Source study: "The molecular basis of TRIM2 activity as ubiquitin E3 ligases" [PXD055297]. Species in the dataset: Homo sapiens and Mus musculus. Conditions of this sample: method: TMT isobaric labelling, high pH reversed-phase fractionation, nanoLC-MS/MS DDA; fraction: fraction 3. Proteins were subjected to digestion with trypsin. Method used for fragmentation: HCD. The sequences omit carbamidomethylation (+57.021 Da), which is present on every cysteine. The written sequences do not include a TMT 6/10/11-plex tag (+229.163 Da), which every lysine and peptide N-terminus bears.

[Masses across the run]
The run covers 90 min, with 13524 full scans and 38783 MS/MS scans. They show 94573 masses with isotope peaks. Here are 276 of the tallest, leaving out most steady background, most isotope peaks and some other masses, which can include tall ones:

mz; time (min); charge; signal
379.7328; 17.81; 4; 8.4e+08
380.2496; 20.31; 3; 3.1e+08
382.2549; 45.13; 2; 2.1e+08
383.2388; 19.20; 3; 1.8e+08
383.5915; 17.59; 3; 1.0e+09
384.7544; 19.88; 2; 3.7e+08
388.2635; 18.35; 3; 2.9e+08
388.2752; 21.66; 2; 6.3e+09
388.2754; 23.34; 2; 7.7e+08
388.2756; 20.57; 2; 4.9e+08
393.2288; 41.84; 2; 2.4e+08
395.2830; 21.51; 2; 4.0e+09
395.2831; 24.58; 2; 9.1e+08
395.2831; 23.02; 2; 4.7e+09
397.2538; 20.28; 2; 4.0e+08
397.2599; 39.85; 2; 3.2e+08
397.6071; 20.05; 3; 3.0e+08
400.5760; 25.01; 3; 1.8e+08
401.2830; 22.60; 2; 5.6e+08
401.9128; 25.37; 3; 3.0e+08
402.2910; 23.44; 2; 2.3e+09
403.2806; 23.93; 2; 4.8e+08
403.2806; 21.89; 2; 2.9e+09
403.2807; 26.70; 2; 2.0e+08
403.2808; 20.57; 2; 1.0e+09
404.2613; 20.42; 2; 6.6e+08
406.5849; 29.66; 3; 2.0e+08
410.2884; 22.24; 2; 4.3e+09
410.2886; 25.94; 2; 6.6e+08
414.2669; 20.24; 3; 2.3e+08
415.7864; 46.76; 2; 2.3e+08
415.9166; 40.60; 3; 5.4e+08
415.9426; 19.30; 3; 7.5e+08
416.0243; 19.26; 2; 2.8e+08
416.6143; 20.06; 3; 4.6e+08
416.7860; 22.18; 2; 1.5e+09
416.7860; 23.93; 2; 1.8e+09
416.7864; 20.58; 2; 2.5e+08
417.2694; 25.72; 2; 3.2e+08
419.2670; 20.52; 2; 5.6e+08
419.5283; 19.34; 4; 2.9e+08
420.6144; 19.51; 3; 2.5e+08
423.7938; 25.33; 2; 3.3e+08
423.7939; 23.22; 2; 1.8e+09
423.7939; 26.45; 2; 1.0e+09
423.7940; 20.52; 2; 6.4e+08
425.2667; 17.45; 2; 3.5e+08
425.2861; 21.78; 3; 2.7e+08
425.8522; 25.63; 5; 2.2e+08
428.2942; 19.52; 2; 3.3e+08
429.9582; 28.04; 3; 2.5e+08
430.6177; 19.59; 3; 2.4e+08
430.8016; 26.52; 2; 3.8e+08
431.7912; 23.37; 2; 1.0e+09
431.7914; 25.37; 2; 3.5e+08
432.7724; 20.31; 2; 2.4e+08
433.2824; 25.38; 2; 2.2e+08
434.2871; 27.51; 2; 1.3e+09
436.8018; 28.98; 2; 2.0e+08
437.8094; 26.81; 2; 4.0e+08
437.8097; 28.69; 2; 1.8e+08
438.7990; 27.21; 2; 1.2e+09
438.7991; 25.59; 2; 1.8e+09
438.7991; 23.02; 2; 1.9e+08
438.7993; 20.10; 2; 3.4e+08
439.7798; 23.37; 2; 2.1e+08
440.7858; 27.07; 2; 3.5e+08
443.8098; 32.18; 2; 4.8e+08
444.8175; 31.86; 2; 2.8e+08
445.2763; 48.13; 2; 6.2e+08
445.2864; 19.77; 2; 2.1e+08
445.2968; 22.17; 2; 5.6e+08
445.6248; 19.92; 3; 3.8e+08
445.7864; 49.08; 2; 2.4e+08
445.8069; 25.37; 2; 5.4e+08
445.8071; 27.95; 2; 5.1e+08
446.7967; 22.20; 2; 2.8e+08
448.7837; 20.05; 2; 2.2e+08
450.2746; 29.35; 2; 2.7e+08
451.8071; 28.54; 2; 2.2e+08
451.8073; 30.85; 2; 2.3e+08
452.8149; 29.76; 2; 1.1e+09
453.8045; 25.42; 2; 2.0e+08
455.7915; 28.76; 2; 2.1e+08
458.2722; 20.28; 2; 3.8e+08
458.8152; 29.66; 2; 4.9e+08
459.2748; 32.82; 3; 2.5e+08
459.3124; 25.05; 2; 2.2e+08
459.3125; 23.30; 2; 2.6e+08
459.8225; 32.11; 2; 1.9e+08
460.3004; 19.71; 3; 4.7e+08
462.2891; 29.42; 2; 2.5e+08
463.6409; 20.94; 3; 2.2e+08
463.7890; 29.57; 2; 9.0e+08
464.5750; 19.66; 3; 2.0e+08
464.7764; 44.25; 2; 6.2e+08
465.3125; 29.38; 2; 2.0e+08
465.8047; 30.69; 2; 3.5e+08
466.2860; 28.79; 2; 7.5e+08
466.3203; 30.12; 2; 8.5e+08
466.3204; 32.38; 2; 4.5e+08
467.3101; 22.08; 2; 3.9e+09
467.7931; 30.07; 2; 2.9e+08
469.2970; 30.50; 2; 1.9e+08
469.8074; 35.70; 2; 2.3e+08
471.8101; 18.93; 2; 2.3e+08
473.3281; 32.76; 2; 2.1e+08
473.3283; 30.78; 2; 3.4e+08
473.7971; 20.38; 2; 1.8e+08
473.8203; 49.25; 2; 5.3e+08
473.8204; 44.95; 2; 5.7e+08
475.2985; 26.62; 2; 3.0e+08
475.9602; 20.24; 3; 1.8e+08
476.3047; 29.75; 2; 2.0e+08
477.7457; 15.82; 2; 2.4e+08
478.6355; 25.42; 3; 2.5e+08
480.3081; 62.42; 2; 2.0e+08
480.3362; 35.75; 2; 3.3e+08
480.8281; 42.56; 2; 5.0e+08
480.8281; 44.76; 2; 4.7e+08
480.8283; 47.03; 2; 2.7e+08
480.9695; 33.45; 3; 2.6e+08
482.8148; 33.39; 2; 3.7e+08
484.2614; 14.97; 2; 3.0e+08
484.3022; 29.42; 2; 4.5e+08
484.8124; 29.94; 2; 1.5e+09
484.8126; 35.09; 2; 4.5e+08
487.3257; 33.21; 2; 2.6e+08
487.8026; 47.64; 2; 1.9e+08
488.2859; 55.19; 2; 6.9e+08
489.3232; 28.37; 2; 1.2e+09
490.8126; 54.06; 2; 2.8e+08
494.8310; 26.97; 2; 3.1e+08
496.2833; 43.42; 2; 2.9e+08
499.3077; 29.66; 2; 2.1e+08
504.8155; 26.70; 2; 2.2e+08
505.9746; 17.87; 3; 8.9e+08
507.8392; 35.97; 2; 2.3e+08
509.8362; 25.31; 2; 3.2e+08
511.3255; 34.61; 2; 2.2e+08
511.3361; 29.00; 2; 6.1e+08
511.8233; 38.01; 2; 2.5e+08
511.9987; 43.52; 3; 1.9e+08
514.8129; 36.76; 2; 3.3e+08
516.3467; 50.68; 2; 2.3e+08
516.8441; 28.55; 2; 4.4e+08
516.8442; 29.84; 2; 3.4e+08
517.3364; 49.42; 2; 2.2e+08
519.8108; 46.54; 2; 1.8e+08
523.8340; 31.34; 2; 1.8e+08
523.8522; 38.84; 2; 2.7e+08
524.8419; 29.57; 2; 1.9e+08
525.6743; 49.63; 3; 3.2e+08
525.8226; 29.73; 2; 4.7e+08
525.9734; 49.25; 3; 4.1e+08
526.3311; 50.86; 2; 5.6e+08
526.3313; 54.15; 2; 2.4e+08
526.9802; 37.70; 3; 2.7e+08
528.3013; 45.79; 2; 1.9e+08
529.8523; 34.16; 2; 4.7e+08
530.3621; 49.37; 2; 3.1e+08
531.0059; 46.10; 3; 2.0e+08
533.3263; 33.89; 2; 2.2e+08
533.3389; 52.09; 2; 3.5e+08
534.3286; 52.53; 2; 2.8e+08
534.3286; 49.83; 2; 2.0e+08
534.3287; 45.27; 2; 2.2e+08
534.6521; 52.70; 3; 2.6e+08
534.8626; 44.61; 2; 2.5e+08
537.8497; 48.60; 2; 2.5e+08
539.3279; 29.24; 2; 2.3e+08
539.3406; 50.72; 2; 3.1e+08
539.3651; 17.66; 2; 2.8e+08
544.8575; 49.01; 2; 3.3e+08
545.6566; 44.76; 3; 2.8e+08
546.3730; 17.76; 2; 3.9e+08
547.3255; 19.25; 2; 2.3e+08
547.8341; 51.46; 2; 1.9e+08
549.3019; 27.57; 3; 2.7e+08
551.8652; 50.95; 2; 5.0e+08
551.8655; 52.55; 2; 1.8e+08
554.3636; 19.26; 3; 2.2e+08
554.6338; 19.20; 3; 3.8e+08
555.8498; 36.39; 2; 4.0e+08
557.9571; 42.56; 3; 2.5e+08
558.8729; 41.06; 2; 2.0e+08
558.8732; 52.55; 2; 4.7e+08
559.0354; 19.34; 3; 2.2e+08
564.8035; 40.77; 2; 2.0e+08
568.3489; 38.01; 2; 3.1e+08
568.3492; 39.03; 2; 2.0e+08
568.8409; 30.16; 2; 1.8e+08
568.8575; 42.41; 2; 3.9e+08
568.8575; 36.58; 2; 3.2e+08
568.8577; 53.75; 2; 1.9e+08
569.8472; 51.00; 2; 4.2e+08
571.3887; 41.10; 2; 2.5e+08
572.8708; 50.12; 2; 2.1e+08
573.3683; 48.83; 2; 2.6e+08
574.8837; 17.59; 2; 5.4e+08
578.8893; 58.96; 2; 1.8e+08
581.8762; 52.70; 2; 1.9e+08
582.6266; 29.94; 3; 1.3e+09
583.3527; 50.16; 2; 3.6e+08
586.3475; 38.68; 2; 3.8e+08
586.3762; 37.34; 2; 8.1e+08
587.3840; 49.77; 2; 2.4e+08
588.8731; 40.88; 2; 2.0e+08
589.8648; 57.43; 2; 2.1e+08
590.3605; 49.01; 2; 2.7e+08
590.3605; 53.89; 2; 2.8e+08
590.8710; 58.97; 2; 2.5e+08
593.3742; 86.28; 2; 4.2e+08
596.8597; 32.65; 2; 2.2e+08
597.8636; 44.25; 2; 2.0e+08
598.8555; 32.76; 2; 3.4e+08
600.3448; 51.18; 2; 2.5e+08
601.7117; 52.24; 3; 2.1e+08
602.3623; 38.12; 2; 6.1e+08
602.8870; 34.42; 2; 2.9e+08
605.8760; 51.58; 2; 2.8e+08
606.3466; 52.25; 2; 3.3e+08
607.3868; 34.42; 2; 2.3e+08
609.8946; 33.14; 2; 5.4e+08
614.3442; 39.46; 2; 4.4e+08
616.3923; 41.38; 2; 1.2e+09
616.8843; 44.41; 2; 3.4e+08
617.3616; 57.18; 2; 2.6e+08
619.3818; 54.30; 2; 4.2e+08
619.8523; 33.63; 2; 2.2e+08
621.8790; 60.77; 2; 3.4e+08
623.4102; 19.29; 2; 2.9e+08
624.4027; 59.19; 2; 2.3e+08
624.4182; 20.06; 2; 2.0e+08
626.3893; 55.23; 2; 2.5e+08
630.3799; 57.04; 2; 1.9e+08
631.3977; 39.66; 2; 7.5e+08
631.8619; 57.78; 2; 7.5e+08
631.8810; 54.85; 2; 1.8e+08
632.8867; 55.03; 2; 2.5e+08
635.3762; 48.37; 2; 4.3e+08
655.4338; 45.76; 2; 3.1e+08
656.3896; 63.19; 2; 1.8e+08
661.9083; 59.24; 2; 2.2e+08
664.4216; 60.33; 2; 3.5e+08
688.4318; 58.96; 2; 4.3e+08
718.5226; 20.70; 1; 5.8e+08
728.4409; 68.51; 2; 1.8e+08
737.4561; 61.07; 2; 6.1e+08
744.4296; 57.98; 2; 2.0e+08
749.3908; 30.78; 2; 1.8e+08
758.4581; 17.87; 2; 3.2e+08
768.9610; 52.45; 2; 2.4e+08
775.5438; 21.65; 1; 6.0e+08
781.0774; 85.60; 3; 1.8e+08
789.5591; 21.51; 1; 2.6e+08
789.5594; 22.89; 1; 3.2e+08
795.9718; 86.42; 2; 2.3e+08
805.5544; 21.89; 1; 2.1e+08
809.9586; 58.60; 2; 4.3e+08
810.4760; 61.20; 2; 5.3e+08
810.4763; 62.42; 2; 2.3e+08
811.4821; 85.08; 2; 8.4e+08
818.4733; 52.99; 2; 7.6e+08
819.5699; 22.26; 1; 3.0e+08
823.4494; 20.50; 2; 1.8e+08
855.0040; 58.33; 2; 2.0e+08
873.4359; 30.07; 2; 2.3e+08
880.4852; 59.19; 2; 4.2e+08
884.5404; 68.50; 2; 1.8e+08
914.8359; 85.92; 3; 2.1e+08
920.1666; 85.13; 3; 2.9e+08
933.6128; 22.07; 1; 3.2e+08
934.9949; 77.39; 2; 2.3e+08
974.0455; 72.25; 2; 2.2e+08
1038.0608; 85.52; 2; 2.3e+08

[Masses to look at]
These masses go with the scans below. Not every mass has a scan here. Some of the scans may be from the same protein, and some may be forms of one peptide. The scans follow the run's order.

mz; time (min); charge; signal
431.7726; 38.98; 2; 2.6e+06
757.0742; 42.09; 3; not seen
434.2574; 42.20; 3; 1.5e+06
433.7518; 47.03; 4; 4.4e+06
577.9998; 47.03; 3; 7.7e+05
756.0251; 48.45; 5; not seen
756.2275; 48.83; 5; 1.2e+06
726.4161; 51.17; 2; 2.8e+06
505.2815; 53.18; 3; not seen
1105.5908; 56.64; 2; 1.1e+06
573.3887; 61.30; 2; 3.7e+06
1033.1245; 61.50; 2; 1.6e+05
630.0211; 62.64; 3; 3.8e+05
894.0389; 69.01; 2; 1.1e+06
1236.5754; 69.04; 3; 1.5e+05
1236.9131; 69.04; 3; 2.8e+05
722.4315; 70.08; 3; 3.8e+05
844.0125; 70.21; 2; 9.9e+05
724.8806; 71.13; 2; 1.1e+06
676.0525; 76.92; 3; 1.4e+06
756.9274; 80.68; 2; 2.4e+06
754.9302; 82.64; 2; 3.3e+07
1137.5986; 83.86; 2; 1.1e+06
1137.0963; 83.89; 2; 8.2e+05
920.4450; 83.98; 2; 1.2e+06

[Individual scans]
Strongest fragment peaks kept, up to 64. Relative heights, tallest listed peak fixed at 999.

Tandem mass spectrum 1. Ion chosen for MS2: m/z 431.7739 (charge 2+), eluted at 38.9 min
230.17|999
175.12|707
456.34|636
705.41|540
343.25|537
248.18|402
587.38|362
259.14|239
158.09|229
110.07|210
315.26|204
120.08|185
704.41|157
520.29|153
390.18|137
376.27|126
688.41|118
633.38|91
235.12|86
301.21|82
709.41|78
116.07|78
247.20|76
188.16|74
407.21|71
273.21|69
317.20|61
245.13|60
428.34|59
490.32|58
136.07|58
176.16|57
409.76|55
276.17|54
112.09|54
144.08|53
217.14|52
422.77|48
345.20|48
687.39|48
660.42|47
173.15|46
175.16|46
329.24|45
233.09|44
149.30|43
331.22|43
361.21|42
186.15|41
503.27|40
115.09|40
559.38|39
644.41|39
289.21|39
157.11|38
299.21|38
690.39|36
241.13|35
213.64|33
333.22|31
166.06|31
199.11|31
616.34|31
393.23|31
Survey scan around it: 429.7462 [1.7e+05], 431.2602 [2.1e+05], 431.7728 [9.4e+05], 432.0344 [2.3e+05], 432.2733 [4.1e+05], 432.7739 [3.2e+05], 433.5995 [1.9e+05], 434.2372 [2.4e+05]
What it could be: no confident match

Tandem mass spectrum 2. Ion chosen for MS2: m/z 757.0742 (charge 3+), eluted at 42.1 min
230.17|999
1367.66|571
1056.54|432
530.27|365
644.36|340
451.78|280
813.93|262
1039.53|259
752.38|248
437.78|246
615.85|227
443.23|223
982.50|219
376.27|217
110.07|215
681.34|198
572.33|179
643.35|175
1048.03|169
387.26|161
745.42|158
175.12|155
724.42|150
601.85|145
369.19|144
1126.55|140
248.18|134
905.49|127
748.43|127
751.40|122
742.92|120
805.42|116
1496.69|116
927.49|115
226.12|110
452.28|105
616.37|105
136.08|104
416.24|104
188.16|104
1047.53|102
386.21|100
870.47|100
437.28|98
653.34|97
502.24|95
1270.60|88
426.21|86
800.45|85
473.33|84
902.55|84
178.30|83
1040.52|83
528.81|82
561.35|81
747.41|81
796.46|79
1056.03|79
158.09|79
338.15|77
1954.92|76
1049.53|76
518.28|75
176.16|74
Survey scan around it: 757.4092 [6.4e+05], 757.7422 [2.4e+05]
What it could be:
1) WKEPGSSGPQNLSGPGGR (0.99)
Protein: Nonsense-mediated mRNA decay factor SMG9 (Smg9, Q9DB90)
Fragment ions: 158.09 = y(1)-NH3, 175.12 = y(1), 226.12 = int. PQ, 230.17 = cleaved tag, 369.19 = y(4)-NH3, 386.21 = y(4), 387.26 = b(2)^2, 416.24 = b(1), 426.21 = y(5)-NH3, 443.23 = y(5), 451.78 = b(3)^2, 528.81 = b(5)^2, 530.27 = y(6), 572.33 = b(6)^2, 615.85 = b(7)^2, 643.35 = y(7), 644.36 = b(8)^2, 751.40 = p-NH3^3, 805.42 = b(11)-NH3^2, 813.93 = b(11)^2, 870.47 = b(12)^2, 902.55 = b(3), 905.49 = b(13)-NH3^2, 927.49 = y(17)^2, 982.50 = y(10), 1039.53 = y(11), 1048.03 = b(17)^2, 1126.55 = y(12), 1270.60 = y(14), 1367.66 = y(15), 1496.69 = y(16)

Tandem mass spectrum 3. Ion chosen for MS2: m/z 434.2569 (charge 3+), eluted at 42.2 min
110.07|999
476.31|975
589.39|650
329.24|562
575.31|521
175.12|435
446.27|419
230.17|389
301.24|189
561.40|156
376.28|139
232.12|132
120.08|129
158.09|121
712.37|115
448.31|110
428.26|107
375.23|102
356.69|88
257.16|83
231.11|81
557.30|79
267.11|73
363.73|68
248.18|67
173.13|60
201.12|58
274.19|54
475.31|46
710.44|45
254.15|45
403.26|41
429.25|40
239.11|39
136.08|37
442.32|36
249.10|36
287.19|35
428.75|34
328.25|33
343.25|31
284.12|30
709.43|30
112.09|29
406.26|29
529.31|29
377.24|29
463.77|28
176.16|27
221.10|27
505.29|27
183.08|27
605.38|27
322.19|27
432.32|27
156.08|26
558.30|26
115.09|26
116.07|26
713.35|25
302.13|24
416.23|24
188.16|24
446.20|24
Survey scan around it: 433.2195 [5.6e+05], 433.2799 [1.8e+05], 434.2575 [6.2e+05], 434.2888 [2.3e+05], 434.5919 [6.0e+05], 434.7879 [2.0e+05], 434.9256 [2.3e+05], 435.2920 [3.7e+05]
What it could be:
1) VFLHEATVR (0.99)
Protein: Sterol regulatory element-binding protein 2 (Srebf2, Q3U1N2)
Fragment ions: 110.07 = H immonium, 112.09 = R-NH3 immonium, 120.08 = F immonium, 158.09 = y(1)-NH3, 173.13 = int. TV-CO, 175.12 = y(1), 201.12 = int. TV, 230.17 = cleaved tag, 239.11 = int. HE-CO, 249.10 = int. HE-H2O, 257.16 = y(2)-NH3, 267.11 = int. HE, 274.19 = y(2), 284.12 = int. EAT-H2O, 301.24 = a(1), 302.13 = int. EAT, 329.24 = b(1), 356.69 = y(6)^2, 363.73 = b(4)^2, 375.23 = y(3), 429.25 = y(4)-NH3, 446.27 = y(4), 448.31 = a(2), 463.77 = b(6)^2, 476.31 = b(2), 557.30 = y(5)-H2O, 561.40 = a(3), 575.31 = y(5), 589.39 = b(3), 712.37 = y(6)

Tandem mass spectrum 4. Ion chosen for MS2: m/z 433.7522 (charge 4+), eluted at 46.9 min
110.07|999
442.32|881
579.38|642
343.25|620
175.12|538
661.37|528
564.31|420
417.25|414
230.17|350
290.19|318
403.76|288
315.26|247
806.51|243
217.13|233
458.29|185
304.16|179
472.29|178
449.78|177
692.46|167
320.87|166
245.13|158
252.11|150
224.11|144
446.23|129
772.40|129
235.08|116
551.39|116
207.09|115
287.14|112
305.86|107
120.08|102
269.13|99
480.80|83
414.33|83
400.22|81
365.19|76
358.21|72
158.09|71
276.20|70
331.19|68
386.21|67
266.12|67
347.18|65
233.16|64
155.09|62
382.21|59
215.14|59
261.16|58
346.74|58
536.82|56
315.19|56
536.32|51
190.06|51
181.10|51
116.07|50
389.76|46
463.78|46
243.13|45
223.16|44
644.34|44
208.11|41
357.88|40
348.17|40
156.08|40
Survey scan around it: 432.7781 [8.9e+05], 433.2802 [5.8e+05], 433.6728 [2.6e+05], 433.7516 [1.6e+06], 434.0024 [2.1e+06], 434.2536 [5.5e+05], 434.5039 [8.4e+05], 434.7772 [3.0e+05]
What it could be:
1) IVHINHQPFLER (0.99)
Protein: Probable ATP-dependent RNA helicase DDX5 (Ddx5, Q61656)
Fragment ions: 110.07 = H immonium, 120.08 = F immonium, 158.09 = y(1)-NH3, 175.12 = y(1), 215.14 = int. LE-CO, 217.13 = int. PF-CO, 224.11 = int. NH-CO, 230.17 = cleaved tag, 233.16 = int. FL-CO, 243.13 = int. LE, 245.13 = int. PF, 252.11 = int. NH, 261.16 = int. FL, 266.12 = int. HQ, 287.14 = y(2)-NH3, 290.19 = b(3)^2, 304.16 = y(2), 315.19 = b(6)^3, 315.26 = a(1), 331.19 = y(5)^2, 343.25 = b(1), 346.74 = b(4)^2, 357.88 = b(7)^3, 358.21 = int. PFL, 365.19 = int. HIN, 386.21 = y(6)-H2O^2, 400.22 = y(3)-NH3, 403.76 = b(5)^2, 414.33 = a(2), 417.25 = y(3), 442.32 = b(2), 463.78 = b(6)-NH3^2, 472.29 = b(6)^2, 536.32 = b(7)^2, 536.82 = b(7)^2 isotope, 551.39 = a(3), 564.31 = y(4), 579.38 = b(3), 644.34 = y(5)-NH3, 661.37 = y(5), 692.46 = b(4), 772.40 = y(6)-NH3, 806.51 = b(5)

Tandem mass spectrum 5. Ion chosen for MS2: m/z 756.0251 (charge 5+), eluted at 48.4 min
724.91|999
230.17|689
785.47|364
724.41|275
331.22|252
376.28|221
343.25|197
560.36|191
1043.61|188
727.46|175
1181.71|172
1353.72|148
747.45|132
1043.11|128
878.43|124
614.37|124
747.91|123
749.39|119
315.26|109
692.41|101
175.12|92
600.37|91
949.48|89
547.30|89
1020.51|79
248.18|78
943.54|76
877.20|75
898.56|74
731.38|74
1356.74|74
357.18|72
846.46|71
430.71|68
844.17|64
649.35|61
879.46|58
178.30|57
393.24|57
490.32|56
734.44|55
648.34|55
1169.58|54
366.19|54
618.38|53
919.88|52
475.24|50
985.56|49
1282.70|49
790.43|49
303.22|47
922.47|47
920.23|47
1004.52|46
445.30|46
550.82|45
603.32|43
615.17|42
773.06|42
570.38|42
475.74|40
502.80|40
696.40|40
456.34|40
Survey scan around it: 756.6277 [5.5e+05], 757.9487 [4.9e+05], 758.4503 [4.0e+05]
What it could be:
1) TSETTEAAQVSKPQGPTFKPPVPPRPQGR (0.90)
Protein: PDZ domain-containing protein 8 (Pdzd8, B9EJ80)
Fragment ions: 175.12 = y(1), 230.17 = cleaved tag, 303.22 = a(1), 331.22 = b(1), 547.30 = b(3), 550.82 = y(10)^2, 648.34 = b(4), 731.38 = b(5)-H2O, 749.39 = b(5), 790.43 = y(7)-NH3, 846.46 = b(12)^2, 878.43 = b(6), 949.48 = b(7), 985.56 = y(16)-H2O^2, 1020.51 = b(8), 1043.11 = y(17)^2, 1043.61 = y(25)^3
Apparently also in the isolation window: TPSVLPQPSK, 2+, precursor 756.46. Ions: 376.28 = y(1), 560.36 = y(3), 614.37 = b(4), 727.46 = b(5), 785.47 = y(5), 898.56 = y(6), 1181.71 = y(9)

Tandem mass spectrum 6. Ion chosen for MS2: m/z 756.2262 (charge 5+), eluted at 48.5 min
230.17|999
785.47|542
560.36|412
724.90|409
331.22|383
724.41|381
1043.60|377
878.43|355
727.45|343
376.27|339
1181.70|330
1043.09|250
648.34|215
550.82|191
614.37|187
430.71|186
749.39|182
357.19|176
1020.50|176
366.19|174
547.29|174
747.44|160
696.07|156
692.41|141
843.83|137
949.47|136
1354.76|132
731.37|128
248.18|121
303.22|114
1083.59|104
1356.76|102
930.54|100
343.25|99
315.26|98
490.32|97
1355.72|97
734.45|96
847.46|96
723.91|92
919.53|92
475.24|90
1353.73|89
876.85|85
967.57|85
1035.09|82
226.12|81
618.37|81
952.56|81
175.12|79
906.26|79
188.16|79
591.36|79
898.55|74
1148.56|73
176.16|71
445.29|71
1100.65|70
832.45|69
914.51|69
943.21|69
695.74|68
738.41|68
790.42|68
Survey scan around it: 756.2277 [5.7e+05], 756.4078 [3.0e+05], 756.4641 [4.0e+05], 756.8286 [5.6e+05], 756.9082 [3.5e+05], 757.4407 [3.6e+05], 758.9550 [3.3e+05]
What it could be:
1) TSETTEAAQVSKPQGPTFKPPVPPRPQGR with an M+1 precursor (0.85)
2) something else (0.15)
Protein: PDZ domain-containing protein 8 (Pdzd8, B9EJ80)
Fragment ions: 175.12 = y(1), 230.17 = cleaved tag, 303.22 = a(1), 331.22 = b(1), 547.29 = b(3), 550.82 = y(10)^2, 648.34 = b(4), 695.74 = y(17)^3, 696.07 = y(17)^3 isotope, 731.37 = b(5)-H2O, 749.39 = b(5), 790.42 = y(7)-NH3, 843.83 = y(19)^3, 876.85 = y(20)^3, 878.43 = b(6), 919.53 = y(21)^3, 930.54 = y(15)^2, 943.21 = y(22)^3, 949.47 = b(7), 1020.50 = b(8), 1043.09 = y(17)^2, 1043.60 = y(25)^3, 1083.59 = y(10)-NH3, 1148.56 = b(9)

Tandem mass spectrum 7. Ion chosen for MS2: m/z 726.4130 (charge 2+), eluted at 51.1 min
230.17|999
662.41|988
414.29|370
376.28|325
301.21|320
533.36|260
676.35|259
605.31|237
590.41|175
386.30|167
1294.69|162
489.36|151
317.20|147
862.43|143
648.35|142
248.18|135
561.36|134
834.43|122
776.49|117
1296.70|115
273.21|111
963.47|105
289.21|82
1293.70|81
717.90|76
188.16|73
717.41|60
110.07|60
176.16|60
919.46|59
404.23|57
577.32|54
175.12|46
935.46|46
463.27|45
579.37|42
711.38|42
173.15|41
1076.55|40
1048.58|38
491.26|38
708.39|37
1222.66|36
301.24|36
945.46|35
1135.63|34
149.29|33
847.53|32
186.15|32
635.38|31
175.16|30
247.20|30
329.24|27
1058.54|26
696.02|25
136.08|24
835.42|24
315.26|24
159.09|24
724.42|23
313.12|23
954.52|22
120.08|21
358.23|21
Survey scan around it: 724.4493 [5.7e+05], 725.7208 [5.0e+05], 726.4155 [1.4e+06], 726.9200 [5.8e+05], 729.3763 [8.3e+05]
What it could be:
1) SSSNAWTLK (0.90)
Protein: Phosphoinositide 3-kinase regulatory subunit 4 (Pik3r4, Q8VD65)
Fragment ions: 159.09 = W immonium, 230.17 = cleaved tag, 289.21 = a(1), 317.20 = b(1), 376.28 = y(1), 404.23 = b(2), 463.27 = a(3), 489.36 = y(2), 491.26 = b(3), 577.32 = a(4), 590.41 = y(3), 605.31 = b(4), 648.35 = a(5), 676.35 = b(5), 717.41 = p-H2O^2, 717.90 = p-NH3^2, 776.49 = y(4), 834.43 = a(6), 847.53 = y(5), 862.43 = b(6), 945.46 = b(7)-H2O, 963.47 = b(7), 1058.54 = b(8)-H2O, 1076.55 = b(8), 1135.63 = y(8)

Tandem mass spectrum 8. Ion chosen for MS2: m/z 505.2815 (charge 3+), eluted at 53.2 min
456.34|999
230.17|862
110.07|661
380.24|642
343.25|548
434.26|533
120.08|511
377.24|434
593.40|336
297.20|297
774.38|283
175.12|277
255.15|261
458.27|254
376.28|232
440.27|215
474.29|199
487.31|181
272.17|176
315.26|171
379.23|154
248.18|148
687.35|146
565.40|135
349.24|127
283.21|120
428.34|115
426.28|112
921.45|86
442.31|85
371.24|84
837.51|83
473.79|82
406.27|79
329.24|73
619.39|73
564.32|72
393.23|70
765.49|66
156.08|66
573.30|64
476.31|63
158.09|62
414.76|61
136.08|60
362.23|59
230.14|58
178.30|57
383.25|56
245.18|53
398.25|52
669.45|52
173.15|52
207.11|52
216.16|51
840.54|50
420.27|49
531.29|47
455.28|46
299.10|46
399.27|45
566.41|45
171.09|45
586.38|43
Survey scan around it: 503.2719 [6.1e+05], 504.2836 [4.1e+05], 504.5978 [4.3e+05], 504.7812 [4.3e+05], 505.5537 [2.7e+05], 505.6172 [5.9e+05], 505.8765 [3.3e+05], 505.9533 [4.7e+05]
What it could be:
1) LLHFSNDSVPR (0.99)
Protein: Phosphoinositide 3-kinase regulatory subunit 4 (Pik3r4, Q8VD65)
Fragment ions: 110.07 = H immonium, 120.08 = F immonium, 158.09 = y(1)-NH3, 175.12 = y(1), 230.17 = cleaved tag, 255.15 = y(2)-NH3, 272.17 = y(2), 297.20 = b(3)^2, 315.26 = a(1), 343.25 = b(1), 371.24 = y(3), 428.34 = a(2), 456.34 = b(2), 458.27 = y(4), 565.40 = a(3), 573.30 = y(5), 593.40 = b(3), 687.35 = y(6), 774.38 = y(7), 921.45 = y(8)

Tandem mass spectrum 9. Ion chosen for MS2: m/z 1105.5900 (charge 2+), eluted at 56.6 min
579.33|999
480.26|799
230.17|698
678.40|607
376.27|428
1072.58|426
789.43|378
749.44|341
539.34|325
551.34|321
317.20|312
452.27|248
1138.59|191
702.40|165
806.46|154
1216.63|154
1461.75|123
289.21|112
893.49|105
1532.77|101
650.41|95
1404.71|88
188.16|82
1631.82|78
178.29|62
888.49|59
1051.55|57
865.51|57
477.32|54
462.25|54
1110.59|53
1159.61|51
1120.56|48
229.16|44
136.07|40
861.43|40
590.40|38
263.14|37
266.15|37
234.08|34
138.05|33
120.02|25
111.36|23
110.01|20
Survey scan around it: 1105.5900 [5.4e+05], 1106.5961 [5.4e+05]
What it could be:
1) SYVVAGSTGSPSVSYYK (0.99)
Protein: Phosphoinositide 3-kinase regulatory subunit 4 (Pik3r4, Q8VD65)
Fragment ions: 136.07 = Y immonium, 230.17 = cleaved tag, 263.14 = int. YV, 289.21 = a(1), 317.20 = b(1), 376.27 = y(1), 452.27 = a(2), 462.25 = b(2)-H2O, 480.26 = b(2), 539.34 = y(2), 551.34 = a(3), 579.33 = b(3), 650.41 = a(4), 678.40 = b(4), 702.40 = y(3), 749.44 = b(5), 789.43 = y(4), 806.46 = b(6), 888.49 = y(5), 893.49 = b(7), 1072.58 = y(7), 1110.59 = a(10), 1138.59 = b(10), 1159.61 = y(8), 1216.63 = y(9), 1404.71 = y(11), 1532.77 = y(13)

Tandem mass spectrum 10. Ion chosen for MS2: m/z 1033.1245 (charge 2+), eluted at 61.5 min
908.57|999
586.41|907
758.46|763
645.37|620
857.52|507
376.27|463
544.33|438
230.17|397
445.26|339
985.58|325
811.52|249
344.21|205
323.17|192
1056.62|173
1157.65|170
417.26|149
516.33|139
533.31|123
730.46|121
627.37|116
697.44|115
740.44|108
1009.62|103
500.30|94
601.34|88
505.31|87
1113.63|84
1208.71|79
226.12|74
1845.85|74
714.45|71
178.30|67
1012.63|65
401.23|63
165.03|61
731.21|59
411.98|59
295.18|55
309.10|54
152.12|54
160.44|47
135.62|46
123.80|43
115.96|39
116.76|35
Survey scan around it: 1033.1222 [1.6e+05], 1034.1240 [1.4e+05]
What it could be:
1) NTVTLVQATPPQPIK (0.99)
Protein: PHD finger protein 21A (PHF21A, Q96BD5, Homo sapiens)
Fragment ions: 226.12 = int. PQ, 230.17 = cleaved tag, 323.17 = int. PPQ, 344.21 = b(1), 376.27 = y(1), 417.26 = a(2), 445.26 = b(2), 505.31 = y(7)^2, 516.33 = a(3), 544.33 = b(3), 586.41 = y(3), 627.37 = b(4)-H2O, 645.37 = b(4), 697.44 = y(4)-NH3, 730.46 = a(5), 740.44 = b(5)-H2O, 758.46 = b(5), 811.52 = y(5), 857.52 = b(6), 908.57 = y(6), 985.58 = b(7), 1009.62 = y(7), 1056.62 = b(8), 1208.71 = y(9)

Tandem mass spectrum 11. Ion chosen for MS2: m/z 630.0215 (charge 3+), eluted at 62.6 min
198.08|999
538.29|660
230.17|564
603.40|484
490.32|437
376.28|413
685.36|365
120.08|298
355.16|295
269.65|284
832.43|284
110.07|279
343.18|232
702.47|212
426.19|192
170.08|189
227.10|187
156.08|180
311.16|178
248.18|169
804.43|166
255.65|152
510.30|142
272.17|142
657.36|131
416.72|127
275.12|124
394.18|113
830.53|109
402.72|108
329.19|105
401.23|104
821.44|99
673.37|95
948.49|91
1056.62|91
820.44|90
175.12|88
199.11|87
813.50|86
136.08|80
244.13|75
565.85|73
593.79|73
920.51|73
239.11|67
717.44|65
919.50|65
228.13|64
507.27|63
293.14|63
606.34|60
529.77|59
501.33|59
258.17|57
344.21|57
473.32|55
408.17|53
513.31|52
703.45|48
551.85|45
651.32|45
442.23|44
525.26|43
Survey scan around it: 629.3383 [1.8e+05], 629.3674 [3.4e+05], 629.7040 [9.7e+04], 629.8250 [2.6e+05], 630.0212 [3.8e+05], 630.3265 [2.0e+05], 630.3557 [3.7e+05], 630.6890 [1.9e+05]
What it could be:
1) NGHFFPEQVLNK (0.99)
Protein: Phosphoinositide 3-kinase regulatory subunit 4 (Pik3r4, Q8VD65)
Fragment ions: 110.07 = H immonium, 120.08 = F immonium, 199.11 = int. PE-CO, 227.10 = int. PE, 228.13 = int. QV, 230.17 = cleaved tag, 269.65 = b(3)^2, 343.18 = b(4)^2, 344.21 = b(1), 355.16 = int. PEQ, 376.28 = y(1), 401.23 = b(2), 416.72 = b(5)^2, 490.32 = y(2), 510.30 = a(3), 529.77 = b(7)^2, 538.29 = b(3), 593.79 = b(8)^2, 603.40 = y(3), 657.36 = a(4), 685.36 = b(4), 702.47 = y(4), 804.43 = a(5), 813.50 = y(5)-NH3, 830.53 = y(5), 832.43 = b(5), 1056.62 = y(7)
Apparently also in the isolation window: VTNEFVHINNLK, 3+, precursor 629.37. Ions: 673.37 = b(4), 717.44 = y(4), 820.44 = b(5), 919.50 = b(6)

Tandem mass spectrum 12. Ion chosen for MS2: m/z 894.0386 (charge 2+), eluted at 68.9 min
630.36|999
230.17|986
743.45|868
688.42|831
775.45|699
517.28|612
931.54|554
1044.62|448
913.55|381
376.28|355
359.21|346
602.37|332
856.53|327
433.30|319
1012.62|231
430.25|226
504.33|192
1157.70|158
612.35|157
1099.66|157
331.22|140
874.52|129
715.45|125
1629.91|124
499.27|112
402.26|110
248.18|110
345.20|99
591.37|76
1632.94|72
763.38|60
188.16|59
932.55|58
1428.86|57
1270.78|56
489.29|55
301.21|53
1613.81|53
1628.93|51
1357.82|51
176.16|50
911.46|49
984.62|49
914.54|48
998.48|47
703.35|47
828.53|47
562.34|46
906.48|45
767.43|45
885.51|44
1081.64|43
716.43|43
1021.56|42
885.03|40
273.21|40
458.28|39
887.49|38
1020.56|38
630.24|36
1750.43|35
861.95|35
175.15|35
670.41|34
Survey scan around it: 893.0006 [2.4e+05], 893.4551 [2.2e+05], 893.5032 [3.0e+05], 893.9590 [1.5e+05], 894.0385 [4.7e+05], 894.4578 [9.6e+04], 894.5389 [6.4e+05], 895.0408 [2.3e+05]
What it could be:
1) EASLILGVSPSAGK (0.99)
Protein: DnaJ homolog subfamily C member 15 (Dnajc15, Q78YY6)
Fragment ions: 230.17 = cleaved tag, 331.22 = a(1), 359.21 = b(1), 376.28 = y(1), 402.26 = a(2), 430.25 = b(2), 433.30 = y(2), 489.29 = a(3), 499.27 = b(3)-H2O, 504.33 = y(3), 517.28 = b(3), 591.37 = y(4), 602.37 = a(4), 612.35 = b(4)-H2O, 630.36 = b(4), 670.41 = y(5)-H2O, 688.42 = y(5), 715.45 = a(5), 743.45 = b(5), 775.45 = y(6), 828.53 = a(6), 856.53 = b(6), 874.52 = y(7), 885.03 = p-H2O^2, 913.55 = b(7), 931.54 = y(8), 984.62 = a(8), 1012.62 = b(8), 1044.62 = y(9), 1081.64 = b(9)-H2O, 1099.66 = b(9), 1157.70 = y(10), 1270.78 = y(11), 1357.82 = y(12), 1428.86 = y(13)

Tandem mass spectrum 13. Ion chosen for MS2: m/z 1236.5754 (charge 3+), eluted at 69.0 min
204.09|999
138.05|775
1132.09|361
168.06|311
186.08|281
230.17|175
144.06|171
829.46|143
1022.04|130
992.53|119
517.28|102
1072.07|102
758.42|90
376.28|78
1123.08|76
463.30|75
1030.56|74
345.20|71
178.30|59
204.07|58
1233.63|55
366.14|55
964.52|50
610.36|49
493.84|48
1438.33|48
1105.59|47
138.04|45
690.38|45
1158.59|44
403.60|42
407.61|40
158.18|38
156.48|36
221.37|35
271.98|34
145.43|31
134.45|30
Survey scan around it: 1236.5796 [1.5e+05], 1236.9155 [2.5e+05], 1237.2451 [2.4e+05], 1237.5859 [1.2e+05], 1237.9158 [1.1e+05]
What it could be:
1) DATIQAYLSSGNFSK carrying about 1648 Da of N-glycan of unsettled composition (0.90)
Protein: Lysosome-associated membrane glycoprotein 1 (Lamp1, P11438)
Fragment ions: 138.05 = oxonium HexNAc fragment, 144.06 = oxonium HexNAc fragment, 168.06 = oxonium HexNAc-2H2O, 186.08 = oxonium HexNAc-H2O, 204.09 = oxonium HexNAc, 230.17 = cleaved tag, 345.20 = b(1), 366.14 = oxonium HexHexNAc, 376.28 = y(1), 463.30 = y(2), 517.28 = b(3), 610.36 = y(3), 758.42 = b(5), 829.46 = b(6), 964.52 = a(7), 992.53 = b(7), 1030.56 = Y0^2, 1105.59 = b(8), 1132.09 = Y1^2, 1233.63 = Y2^2

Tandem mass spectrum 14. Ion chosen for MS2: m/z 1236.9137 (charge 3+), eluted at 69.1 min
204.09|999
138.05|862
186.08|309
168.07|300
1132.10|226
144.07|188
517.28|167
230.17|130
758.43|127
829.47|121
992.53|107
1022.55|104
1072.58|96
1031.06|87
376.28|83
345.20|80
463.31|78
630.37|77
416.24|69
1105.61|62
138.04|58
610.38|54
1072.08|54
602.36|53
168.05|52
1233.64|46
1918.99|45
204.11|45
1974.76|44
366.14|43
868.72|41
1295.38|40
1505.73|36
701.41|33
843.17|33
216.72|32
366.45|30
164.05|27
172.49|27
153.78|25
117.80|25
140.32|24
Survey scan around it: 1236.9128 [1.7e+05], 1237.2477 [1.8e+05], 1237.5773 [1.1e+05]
What it could be:
1) DATIQAYLSSGNFSK with an N-glycan of about 1648 Da, composition not settled, taking the precursor as the M+1 isotope peak (0.90)
Protein: Lysosome-associated membrane glycoprotein 1 (Lamp1, P11438)
Fragment ions: 138.05 = oxonium HexNAc fragment, 144.07 = oxonium HexNAc fragment, 168.07 = oxonium HexNAc-2H2O, 186.08 = oxonium HexNAc-H2O, 204.09 = oxonium HexNAc, 230.17 = cleaved tag, 345.20 = b(1), 366.14 = oxonium HexHexNAc, 376.28 = y(1), 416.24 = b(2), 463.31 = y(2), 517.28 = b(3), 610.38 = y(3), 630.37 = b(4), 758.43 = b(5), 829.47 = b(6), 992.53 = b(7), 1105.61 = b(8), 1132.10 = Y1^2, 1233.64 = Y2^2

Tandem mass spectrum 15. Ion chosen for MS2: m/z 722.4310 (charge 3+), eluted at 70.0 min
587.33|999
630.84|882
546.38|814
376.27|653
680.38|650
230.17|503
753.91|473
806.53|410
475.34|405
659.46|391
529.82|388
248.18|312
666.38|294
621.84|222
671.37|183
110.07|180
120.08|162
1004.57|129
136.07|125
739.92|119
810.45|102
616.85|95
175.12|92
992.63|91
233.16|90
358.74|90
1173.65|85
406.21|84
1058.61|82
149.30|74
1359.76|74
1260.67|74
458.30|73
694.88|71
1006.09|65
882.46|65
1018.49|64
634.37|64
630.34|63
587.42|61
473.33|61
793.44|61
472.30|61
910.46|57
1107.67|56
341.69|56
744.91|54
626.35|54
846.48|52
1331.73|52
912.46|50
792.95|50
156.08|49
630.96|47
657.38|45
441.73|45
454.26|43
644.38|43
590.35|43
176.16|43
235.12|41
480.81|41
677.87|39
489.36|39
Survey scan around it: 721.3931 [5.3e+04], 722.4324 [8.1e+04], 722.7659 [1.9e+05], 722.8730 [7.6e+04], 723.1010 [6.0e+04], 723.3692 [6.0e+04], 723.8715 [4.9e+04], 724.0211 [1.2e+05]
What it could be:
1) KEGGLDDSVFIAVK (0.99)
Protein: PDZ domain-containing protein 8 (Pdzd8, B9EJ80)
Fragment ions: 120.08 = F immonium, 230.17 = cleaved tag, 358.74 = b(2)^2, 376.27 = y(1), 472.30 = b(5)^2, 475.34 = y(2), 529.82 = b(6)^2, 546.38 = y(3), 587.33 = b(7)^2, 587.42 = b(1), 621.84 = b(8)-H2O^2, 630.84 = b(8)^2, 659.46 = y(4), 671.37 = b(9)-H2O^2, 680.38 = b(9)^2, 744.91 = b(10)-H2O^2, 753.91 = b(10)^2, 806.53 = y(5), 810.45 = b(11)^2, 992.63 = y(7), 1058.61 = b(6), 1173.65 = b(7), 1260.67 = b(8), 1359.76 = b(9)

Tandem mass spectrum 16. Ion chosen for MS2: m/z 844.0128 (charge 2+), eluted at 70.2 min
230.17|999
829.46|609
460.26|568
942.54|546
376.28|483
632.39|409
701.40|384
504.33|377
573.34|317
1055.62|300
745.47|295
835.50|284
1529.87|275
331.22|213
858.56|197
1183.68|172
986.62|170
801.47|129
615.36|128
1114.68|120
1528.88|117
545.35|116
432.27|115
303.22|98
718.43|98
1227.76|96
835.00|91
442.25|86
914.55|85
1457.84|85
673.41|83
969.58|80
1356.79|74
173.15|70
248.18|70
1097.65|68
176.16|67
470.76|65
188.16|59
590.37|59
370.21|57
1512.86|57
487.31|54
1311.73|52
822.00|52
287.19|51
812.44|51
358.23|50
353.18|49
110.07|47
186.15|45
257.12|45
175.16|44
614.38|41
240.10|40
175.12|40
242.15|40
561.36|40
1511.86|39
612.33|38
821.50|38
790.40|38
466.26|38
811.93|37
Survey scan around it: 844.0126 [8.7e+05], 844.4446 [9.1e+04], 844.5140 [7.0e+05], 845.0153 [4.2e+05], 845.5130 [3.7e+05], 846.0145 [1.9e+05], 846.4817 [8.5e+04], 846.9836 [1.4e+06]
What it could be:
1) TELQQLIQQK (0.99)
Protein: Phosphoinositide 3-kinase regulatory subunit 4 (Pik3r4, Q8VD65)
Fragment ions: 230.17 = cleaved tag, 242.15 = int. LQ, 257.12 = int. QQ, 303.22 = a(1), 331.22 = b(1), 370.21 = int. LQQ, 376.28 = y(1), 432.27 = a(2), 442.25 = b(2)-H2O, 460.26 = b(2), 487.31 = y(2)-NH3, 504.33 = y(2), 545.35 = a(3), 573.34 = b(3), 614.38 = y(8)^2, 615.36 = y(3)-NH3, 632.39 = y(3), 673.41 = a(4), 701.40 = b(4), 745.47 = y(4), 801.47 = a(5), 812.44 = b(5)-NH3, 829.46 = b(5), 835.50 = p-NH3^2, 858.56 = y(5), 914.55 = a(6), 942.54 = b(6), 986.62 = y(6), 1055.62 = b(7), 1097.65 = y(7)-NH3, 1114.68 = y(7), 1183.68 = b(8), 1227.76 = y(8), 1311.73 = b(9), 1356.79 = y(9)

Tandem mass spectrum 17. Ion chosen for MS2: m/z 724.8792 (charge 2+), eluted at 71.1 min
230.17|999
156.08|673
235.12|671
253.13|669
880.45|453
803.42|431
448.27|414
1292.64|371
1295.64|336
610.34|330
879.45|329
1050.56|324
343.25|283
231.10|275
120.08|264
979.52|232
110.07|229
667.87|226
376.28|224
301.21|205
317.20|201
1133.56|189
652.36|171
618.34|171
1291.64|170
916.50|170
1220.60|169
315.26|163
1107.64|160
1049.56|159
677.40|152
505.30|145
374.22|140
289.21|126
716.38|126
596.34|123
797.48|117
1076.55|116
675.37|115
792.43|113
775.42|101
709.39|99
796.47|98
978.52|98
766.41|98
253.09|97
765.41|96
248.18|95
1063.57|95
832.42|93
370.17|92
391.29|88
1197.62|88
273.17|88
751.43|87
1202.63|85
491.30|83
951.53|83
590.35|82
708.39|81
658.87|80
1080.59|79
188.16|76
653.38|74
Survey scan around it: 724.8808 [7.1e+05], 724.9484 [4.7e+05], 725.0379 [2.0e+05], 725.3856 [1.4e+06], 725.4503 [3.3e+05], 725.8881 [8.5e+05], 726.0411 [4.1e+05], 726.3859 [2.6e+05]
What it could be: none found

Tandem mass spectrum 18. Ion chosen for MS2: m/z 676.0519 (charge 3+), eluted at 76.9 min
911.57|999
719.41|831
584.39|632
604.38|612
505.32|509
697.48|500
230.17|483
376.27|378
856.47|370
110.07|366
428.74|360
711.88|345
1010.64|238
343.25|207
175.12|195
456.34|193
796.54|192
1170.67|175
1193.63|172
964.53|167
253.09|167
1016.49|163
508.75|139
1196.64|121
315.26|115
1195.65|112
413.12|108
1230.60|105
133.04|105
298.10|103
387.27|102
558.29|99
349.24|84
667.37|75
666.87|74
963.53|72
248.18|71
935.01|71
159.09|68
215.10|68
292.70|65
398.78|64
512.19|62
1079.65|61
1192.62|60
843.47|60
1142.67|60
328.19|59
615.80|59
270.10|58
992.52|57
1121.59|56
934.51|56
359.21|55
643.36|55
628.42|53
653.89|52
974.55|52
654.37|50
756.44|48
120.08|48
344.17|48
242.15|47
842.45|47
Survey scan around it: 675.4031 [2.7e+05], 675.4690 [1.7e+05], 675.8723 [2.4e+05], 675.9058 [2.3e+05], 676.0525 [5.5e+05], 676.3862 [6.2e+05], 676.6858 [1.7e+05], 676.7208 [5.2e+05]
What it could be:
1) ILQIVDVCHDVEK (0.99)
Protein: Probable ATP-dependent RNA helicase DDX5 (Ddx5, Q61656)
Fragment ions: 110.07 = H immonium, 133.04 = C(cam) immonium, 215.10 = int. VD, 230.17 = cleaved tag, 242.15 = int. LQ, 253.09 = int. HD, 270.10 = int. CH-CO, 298.10 = int. CH, 315.26 = a(1), 328.19 = int. IVD, 343.25 = b(1), 376.27 = y(1), 413.12 = int. CHD, 428.74 = y(5)^2, 456.34 = b(2), 505.32 = y(2), 508.75 = y(6)^2, 512.19 = int. DVCH, 558.29 = y(7)^2, 584.39 = b(3), 604.38 = y(3), 615.80 = y(8)^2, 654.37 = b(9)^2, 697.48 = b(4), 711.88 = b(10)^2, 719.41 = y(4), 796.54 = b(5), 842.45 = y(12)^2, 856.47 = y(5), 911.57 = b(6), 1010.64 = b(7), 1016.49 = y(6), 1170.67 = b(8), 1230.60 = y(8)

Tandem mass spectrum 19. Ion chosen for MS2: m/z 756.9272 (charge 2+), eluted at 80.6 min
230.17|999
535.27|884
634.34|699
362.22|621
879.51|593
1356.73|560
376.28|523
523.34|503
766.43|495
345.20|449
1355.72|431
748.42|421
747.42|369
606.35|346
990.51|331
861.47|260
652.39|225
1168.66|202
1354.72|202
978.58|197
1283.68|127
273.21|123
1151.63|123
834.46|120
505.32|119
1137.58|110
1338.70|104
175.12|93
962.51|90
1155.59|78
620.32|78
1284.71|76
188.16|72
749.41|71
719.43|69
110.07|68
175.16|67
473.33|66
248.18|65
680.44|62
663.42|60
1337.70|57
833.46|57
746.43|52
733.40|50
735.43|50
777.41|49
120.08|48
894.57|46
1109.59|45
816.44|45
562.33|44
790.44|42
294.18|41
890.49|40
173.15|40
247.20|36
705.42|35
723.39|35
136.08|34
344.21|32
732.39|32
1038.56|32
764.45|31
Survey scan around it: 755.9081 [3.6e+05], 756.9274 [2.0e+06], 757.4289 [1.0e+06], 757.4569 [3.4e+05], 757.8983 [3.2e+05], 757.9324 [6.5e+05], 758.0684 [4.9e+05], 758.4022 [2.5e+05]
What it could be:
1) DW(kyn)VLNEFK (0.90)
Protein: Probable ATP-dependent RNA helicase DDX5 (Ddx5, Q61656)
Fragment ions: 120.08 = F immonium, 230.17 = cleaved tag, 345.20 = b(1), 376.28 = y(1), 523.34 = y(2), 535.27 = b(2), 606.35 = a(3), 634.34 = b(3), 652.39 = y(3), 719.43 = a(4), 747.42 = b(4), 748.42 = p-NH3^2, 749.41 = y(4)-NH3, 766.43 = y(4), 861.47 = b(5), 879.51 = y(5), 962.51 = a(6), 978.58 = y(6), 990.51 = b(6), 1109.59 = a(7), 1137.58 = b(7), 1151.63 = y(7)-NH3, 1168.66 = y(7)

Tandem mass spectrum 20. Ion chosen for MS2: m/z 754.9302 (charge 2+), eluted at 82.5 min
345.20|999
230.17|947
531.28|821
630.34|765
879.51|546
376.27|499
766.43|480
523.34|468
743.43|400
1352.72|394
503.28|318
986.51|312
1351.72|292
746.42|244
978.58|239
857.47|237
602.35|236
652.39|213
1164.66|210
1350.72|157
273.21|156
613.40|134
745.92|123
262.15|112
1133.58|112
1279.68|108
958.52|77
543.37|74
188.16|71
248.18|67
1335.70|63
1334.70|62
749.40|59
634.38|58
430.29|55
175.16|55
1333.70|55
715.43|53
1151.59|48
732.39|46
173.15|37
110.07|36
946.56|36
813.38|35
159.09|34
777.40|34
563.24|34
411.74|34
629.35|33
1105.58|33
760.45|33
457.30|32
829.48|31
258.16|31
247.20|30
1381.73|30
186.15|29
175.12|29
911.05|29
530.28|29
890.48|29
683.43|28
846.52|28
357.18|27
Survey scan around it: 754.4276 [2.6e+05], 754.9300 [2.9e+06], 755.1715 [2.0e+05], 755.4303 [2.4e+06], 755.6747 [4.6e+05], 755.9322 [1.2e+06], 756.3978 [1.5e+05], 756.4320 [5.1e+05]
Relative to scan 19, the neutral mass is about 3.99 Da lighter. Shared peaks include that scan's b(1), y(1), y(2), y(3), y(4), y(5) and y(6). Moved by the same mass: scan 19's b(2) to 531.28, b(3) to 630.34, b(4) to 743.43, b(5) to 857.47, b(6) to 986.51.
What it could be:
1) DWVLNEFK (0.99)
Protein: Probable ATP-dependent RNA helicase DDX5 (Ddx5, Q61656)
Fragment ions: 159.09 = W immonium, 230.17 = cleaved tag, 345.20 = b(1), 357.18 = int. LNE, 376.27 = y(1), 503.28 = a(2), 523.34 = y(2), 531.28 = b(2), 602.35 = a(3), 630.34 = b(3), 634.38 = y(3)-H2O, 652.39 = y(3), 715.43 = a(4), 743.43 = b(4), 745.92 = p-H2O^2, 746.42 = p-NH3^2, 749.40 = y(4)-NH3, 766.43 = y(4), 829.48 = a(5), 857.47 = b(5), 879.51 = y(5), 958.52 = a(6), 978.58 = y(6), 986.51 = b(6), 1105.58 = a(7), 1133.58 = b(7), 1164.66 = y(7)

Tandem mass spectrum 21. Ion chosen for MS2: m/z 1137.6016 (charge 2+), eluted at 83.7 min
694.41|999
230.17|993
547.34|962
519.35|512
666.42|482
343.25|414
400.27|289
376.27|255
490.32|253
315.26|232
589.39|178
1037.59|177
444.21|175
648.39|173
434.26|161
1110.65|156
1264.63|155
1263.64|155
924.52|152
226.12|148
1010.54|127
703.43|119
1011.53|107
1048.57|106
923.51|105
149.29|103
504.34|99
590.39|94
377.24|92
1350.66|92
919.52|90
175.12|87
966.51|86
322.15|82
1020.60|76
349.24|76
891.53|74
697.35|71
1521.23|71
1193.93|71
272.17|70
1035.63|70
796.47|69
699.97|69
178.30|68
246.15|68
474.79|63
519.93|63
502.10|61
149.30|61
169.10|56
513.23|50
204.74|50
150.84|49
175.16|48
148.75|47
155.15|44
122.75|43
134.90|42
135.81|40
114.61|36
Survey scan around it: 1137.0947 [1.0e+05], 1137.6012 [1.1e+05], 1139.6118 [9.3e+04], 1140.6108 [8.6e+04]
What it could be:
1) FGLTFQSPAEADEFQK with an M+1 precursor (0.99)
Protein: Sprouty-related, EVH1 domain-containing protein 3 (Spred3, Q6P6N5)
Fragment ions: 230.17 = cleaved tag, 349.24 = a(1), 376.27 = y(1), 377.24 = b(1), 434.26 = b(2), 504.34 = y(2), 519.35 = a(3), 547.34 = b(3), 648.39 = b(4), 923.51 = b(6), 924.52 = b(6) isotope, 966.51 = y(6), 1010.54 = b(7), 1263.64 = y(9), 1264.63 = y(9) isotope, 1350.66 = y(10)

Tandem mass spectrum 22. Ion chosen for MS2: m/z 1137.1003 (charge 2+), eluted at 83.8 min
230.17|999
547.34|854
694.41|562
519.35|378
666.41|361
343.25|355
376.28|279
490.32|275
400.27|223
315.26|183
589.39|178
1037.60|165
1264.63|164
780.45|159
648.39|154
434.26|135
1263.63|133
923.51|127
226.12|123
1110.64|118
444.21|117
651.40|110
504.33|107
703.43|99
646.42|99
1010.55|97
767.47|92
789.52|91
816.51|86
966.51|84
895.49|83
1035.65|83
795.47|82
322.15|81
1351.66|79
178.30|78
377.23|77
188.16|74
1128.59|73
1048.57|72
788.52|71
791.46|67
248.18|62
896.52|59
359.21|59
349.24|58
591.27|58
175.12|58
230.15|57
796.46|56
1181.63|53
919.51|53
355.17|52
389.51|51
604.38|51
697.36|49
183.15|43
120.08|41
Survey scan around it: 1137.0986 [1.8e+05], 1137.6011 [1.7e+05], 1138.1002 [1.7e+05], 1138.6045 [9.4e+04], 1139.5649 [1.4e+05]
What it could be:
1) FGLTFQSPAEADEFQK (0.99)
Protein: Sprouty-related, EVH1 domain-containing protein 3 (Spred3, Q6P6N5)
Fragment ions: 120.08 = F immonium, 230.17 = cleaved tag, 349.24 = a(1), 376.28 = y(1), 377.23 = b(1), 434.26 = b(2), 504.33 = y(2), 519.35 = a(3), 547.34 = b(3), 648.39 = b(4), 651.40 = y(3), 780.45 = y(4), 795.47 = b(5), 923.51 = b(6), 966.51 = y(6), 1010.55 = b(7), 1128.59 = p-NH3^2, 1263.63 = y(9), 1264.63 = y(9) isotope

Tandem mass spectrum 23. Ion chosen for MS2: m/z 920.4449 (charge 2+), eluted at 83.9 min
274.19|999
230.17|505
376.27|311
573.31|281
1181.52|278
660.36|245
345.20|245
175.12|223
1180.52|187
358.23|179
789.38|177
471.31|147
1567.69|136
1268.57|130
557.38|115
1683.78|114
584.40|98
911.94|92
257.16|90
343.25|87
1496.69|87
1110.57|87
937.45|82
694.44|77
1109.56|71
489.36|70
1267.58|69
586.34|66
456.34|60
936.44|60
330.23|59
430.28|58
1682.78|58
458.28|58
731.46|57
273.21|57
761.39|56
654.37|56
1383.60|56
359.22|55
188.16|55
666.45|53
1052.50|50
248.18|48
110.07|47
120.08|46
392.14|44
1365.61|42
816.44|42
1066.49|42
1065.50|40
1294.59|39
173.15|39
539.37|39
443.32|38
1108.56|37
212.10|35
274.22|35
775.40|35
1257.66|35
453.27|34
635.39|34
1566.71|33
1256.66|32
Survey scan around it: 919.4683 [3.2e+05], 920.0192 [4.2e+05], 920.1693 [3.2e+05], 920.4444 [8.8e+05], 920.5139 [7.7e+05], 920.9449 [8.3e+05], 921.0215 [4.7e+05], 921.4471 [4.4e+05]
What it could be:
1) DLDSEFEDLASDVR (0.99)
Protein: PDZ domain-containing protein 8 (Pdzd8, B9EJ80)
Fragment ions: 120.08 = F immonium, 175.12 = y(1), 230.17 = cleaved tag, 257.16 = y(2)-NH3, 274.19 = y(2), 345.20 = b(1), 392.14 = int. FED, 430.28 = a(2), 458.28 = b(2), 573.31 = b(3), 660.36 = y(6), 761.39 = a(5), 775.40 = y(7), 789.38 = b(5), 911.94 = p-NH3^2, 936.44 = b(6), 1065.50 = b(7), 1180.52 = b(8), 1267.58 = y(11), 1566.71 = b(12)

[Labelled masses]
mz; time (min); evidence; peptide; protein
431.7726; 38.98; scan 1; unassigned; -
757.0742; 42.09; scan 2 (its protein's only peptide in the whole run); WKEPGSSGPQNLSGPGGR; Smg9 (rests on one peptide)
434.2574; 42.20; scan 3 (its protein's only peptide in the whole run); VFLHEATVR; Srebf2 (rests on one peptide)
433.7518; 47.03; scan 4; IVHINHQPFLER; Ddx5
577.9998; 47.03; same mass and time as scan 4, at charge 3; IVHINHQPFLER; Ddx5
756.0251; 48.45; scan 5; TSETTEAAQVSKPQGPTFKPPVPPRPQGR; Pdzd8
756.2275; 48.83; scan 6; TSETTEAAQVSKPQGPTFKPPVPPRPQGR with an M+1 precursor; Pdzd8
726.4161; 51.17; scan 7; SSSNAWTLK; Pik3r4
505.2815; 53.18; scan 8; LLHFSNDSVPR; Pik3r4
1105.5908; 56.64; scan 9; SYVVAGSTGSPSVSYYK; Pik3r4
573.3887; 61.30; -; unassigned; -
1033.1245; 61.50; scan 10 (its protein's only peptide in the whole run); NTVTLVQATPPQPIK; PHF21A (rests on one peptide)
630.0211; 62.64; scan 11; NGHFFPEQVLNK; Pik3r4
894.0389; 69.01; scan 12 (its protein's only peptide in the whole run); EASLILGVSPSAGK; Dnajc15 (rests on one peptide)
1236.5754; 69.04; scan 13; DATIQAYLSSGNFSK plus an N-glycan near 1648 Da; its composition is open; Lamp1
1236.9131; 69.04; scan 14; DATIQAYLSSGNFSK plus an N-glycan near 1648 Da; its composition is open, taking the precursor as the M+1 isotope peak; Lamp1
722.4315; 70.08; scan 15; KEGGLDDSVFIAVK; Pdzd8
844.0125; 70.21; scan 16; TELQQLIQQK; Pik3r4
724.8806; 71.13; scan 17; unassigned; -
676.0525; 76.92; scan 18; ILQIVDVCHDVEK; Ddx5
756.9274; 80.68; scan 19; DW(kyn)VLNEFK; Ddx5
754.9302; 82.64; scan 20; DWVLNEFK; Ddx5
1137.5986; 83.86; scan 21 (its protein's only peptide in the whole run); FGLTFQSPAEADEFQK with an M+1 precursor; Spred3 (rests on one peptide)
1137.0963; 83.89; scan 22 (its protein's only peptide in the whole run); FGLTFQSPAEADEFQK; Spred3 (rests on one peptide)
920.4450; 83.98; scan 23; DLDSEFEDLASDVR; Pdzd8

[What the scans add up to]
- Scans 4, 18, 19 and 20: 3 peptides of Probable ATP-dependent RNA helicase DDX5 (Ddx5, Q61656). These scans cover residues 153-164, 313-325 and 381-388 of its 614 residues.
- Scans 5, 6, 15 and 23: 3 peptides of PDZ domain-containing protein 8 (Pdzd8, B9EJ80). These scans cover residues 487-500, 563-591 and 997-1010 of its 1147 residues.
- Scans 7, 8, 9, 11 and 16: 5 peptides of Phosphoinositide 3-kinase regulatory subunit 4 (Pik3r4, Q8VD65). These scans cover residues 269-280, 422-432, 942-951, 1128-1136 and 1276-1292 of its 1358 residues.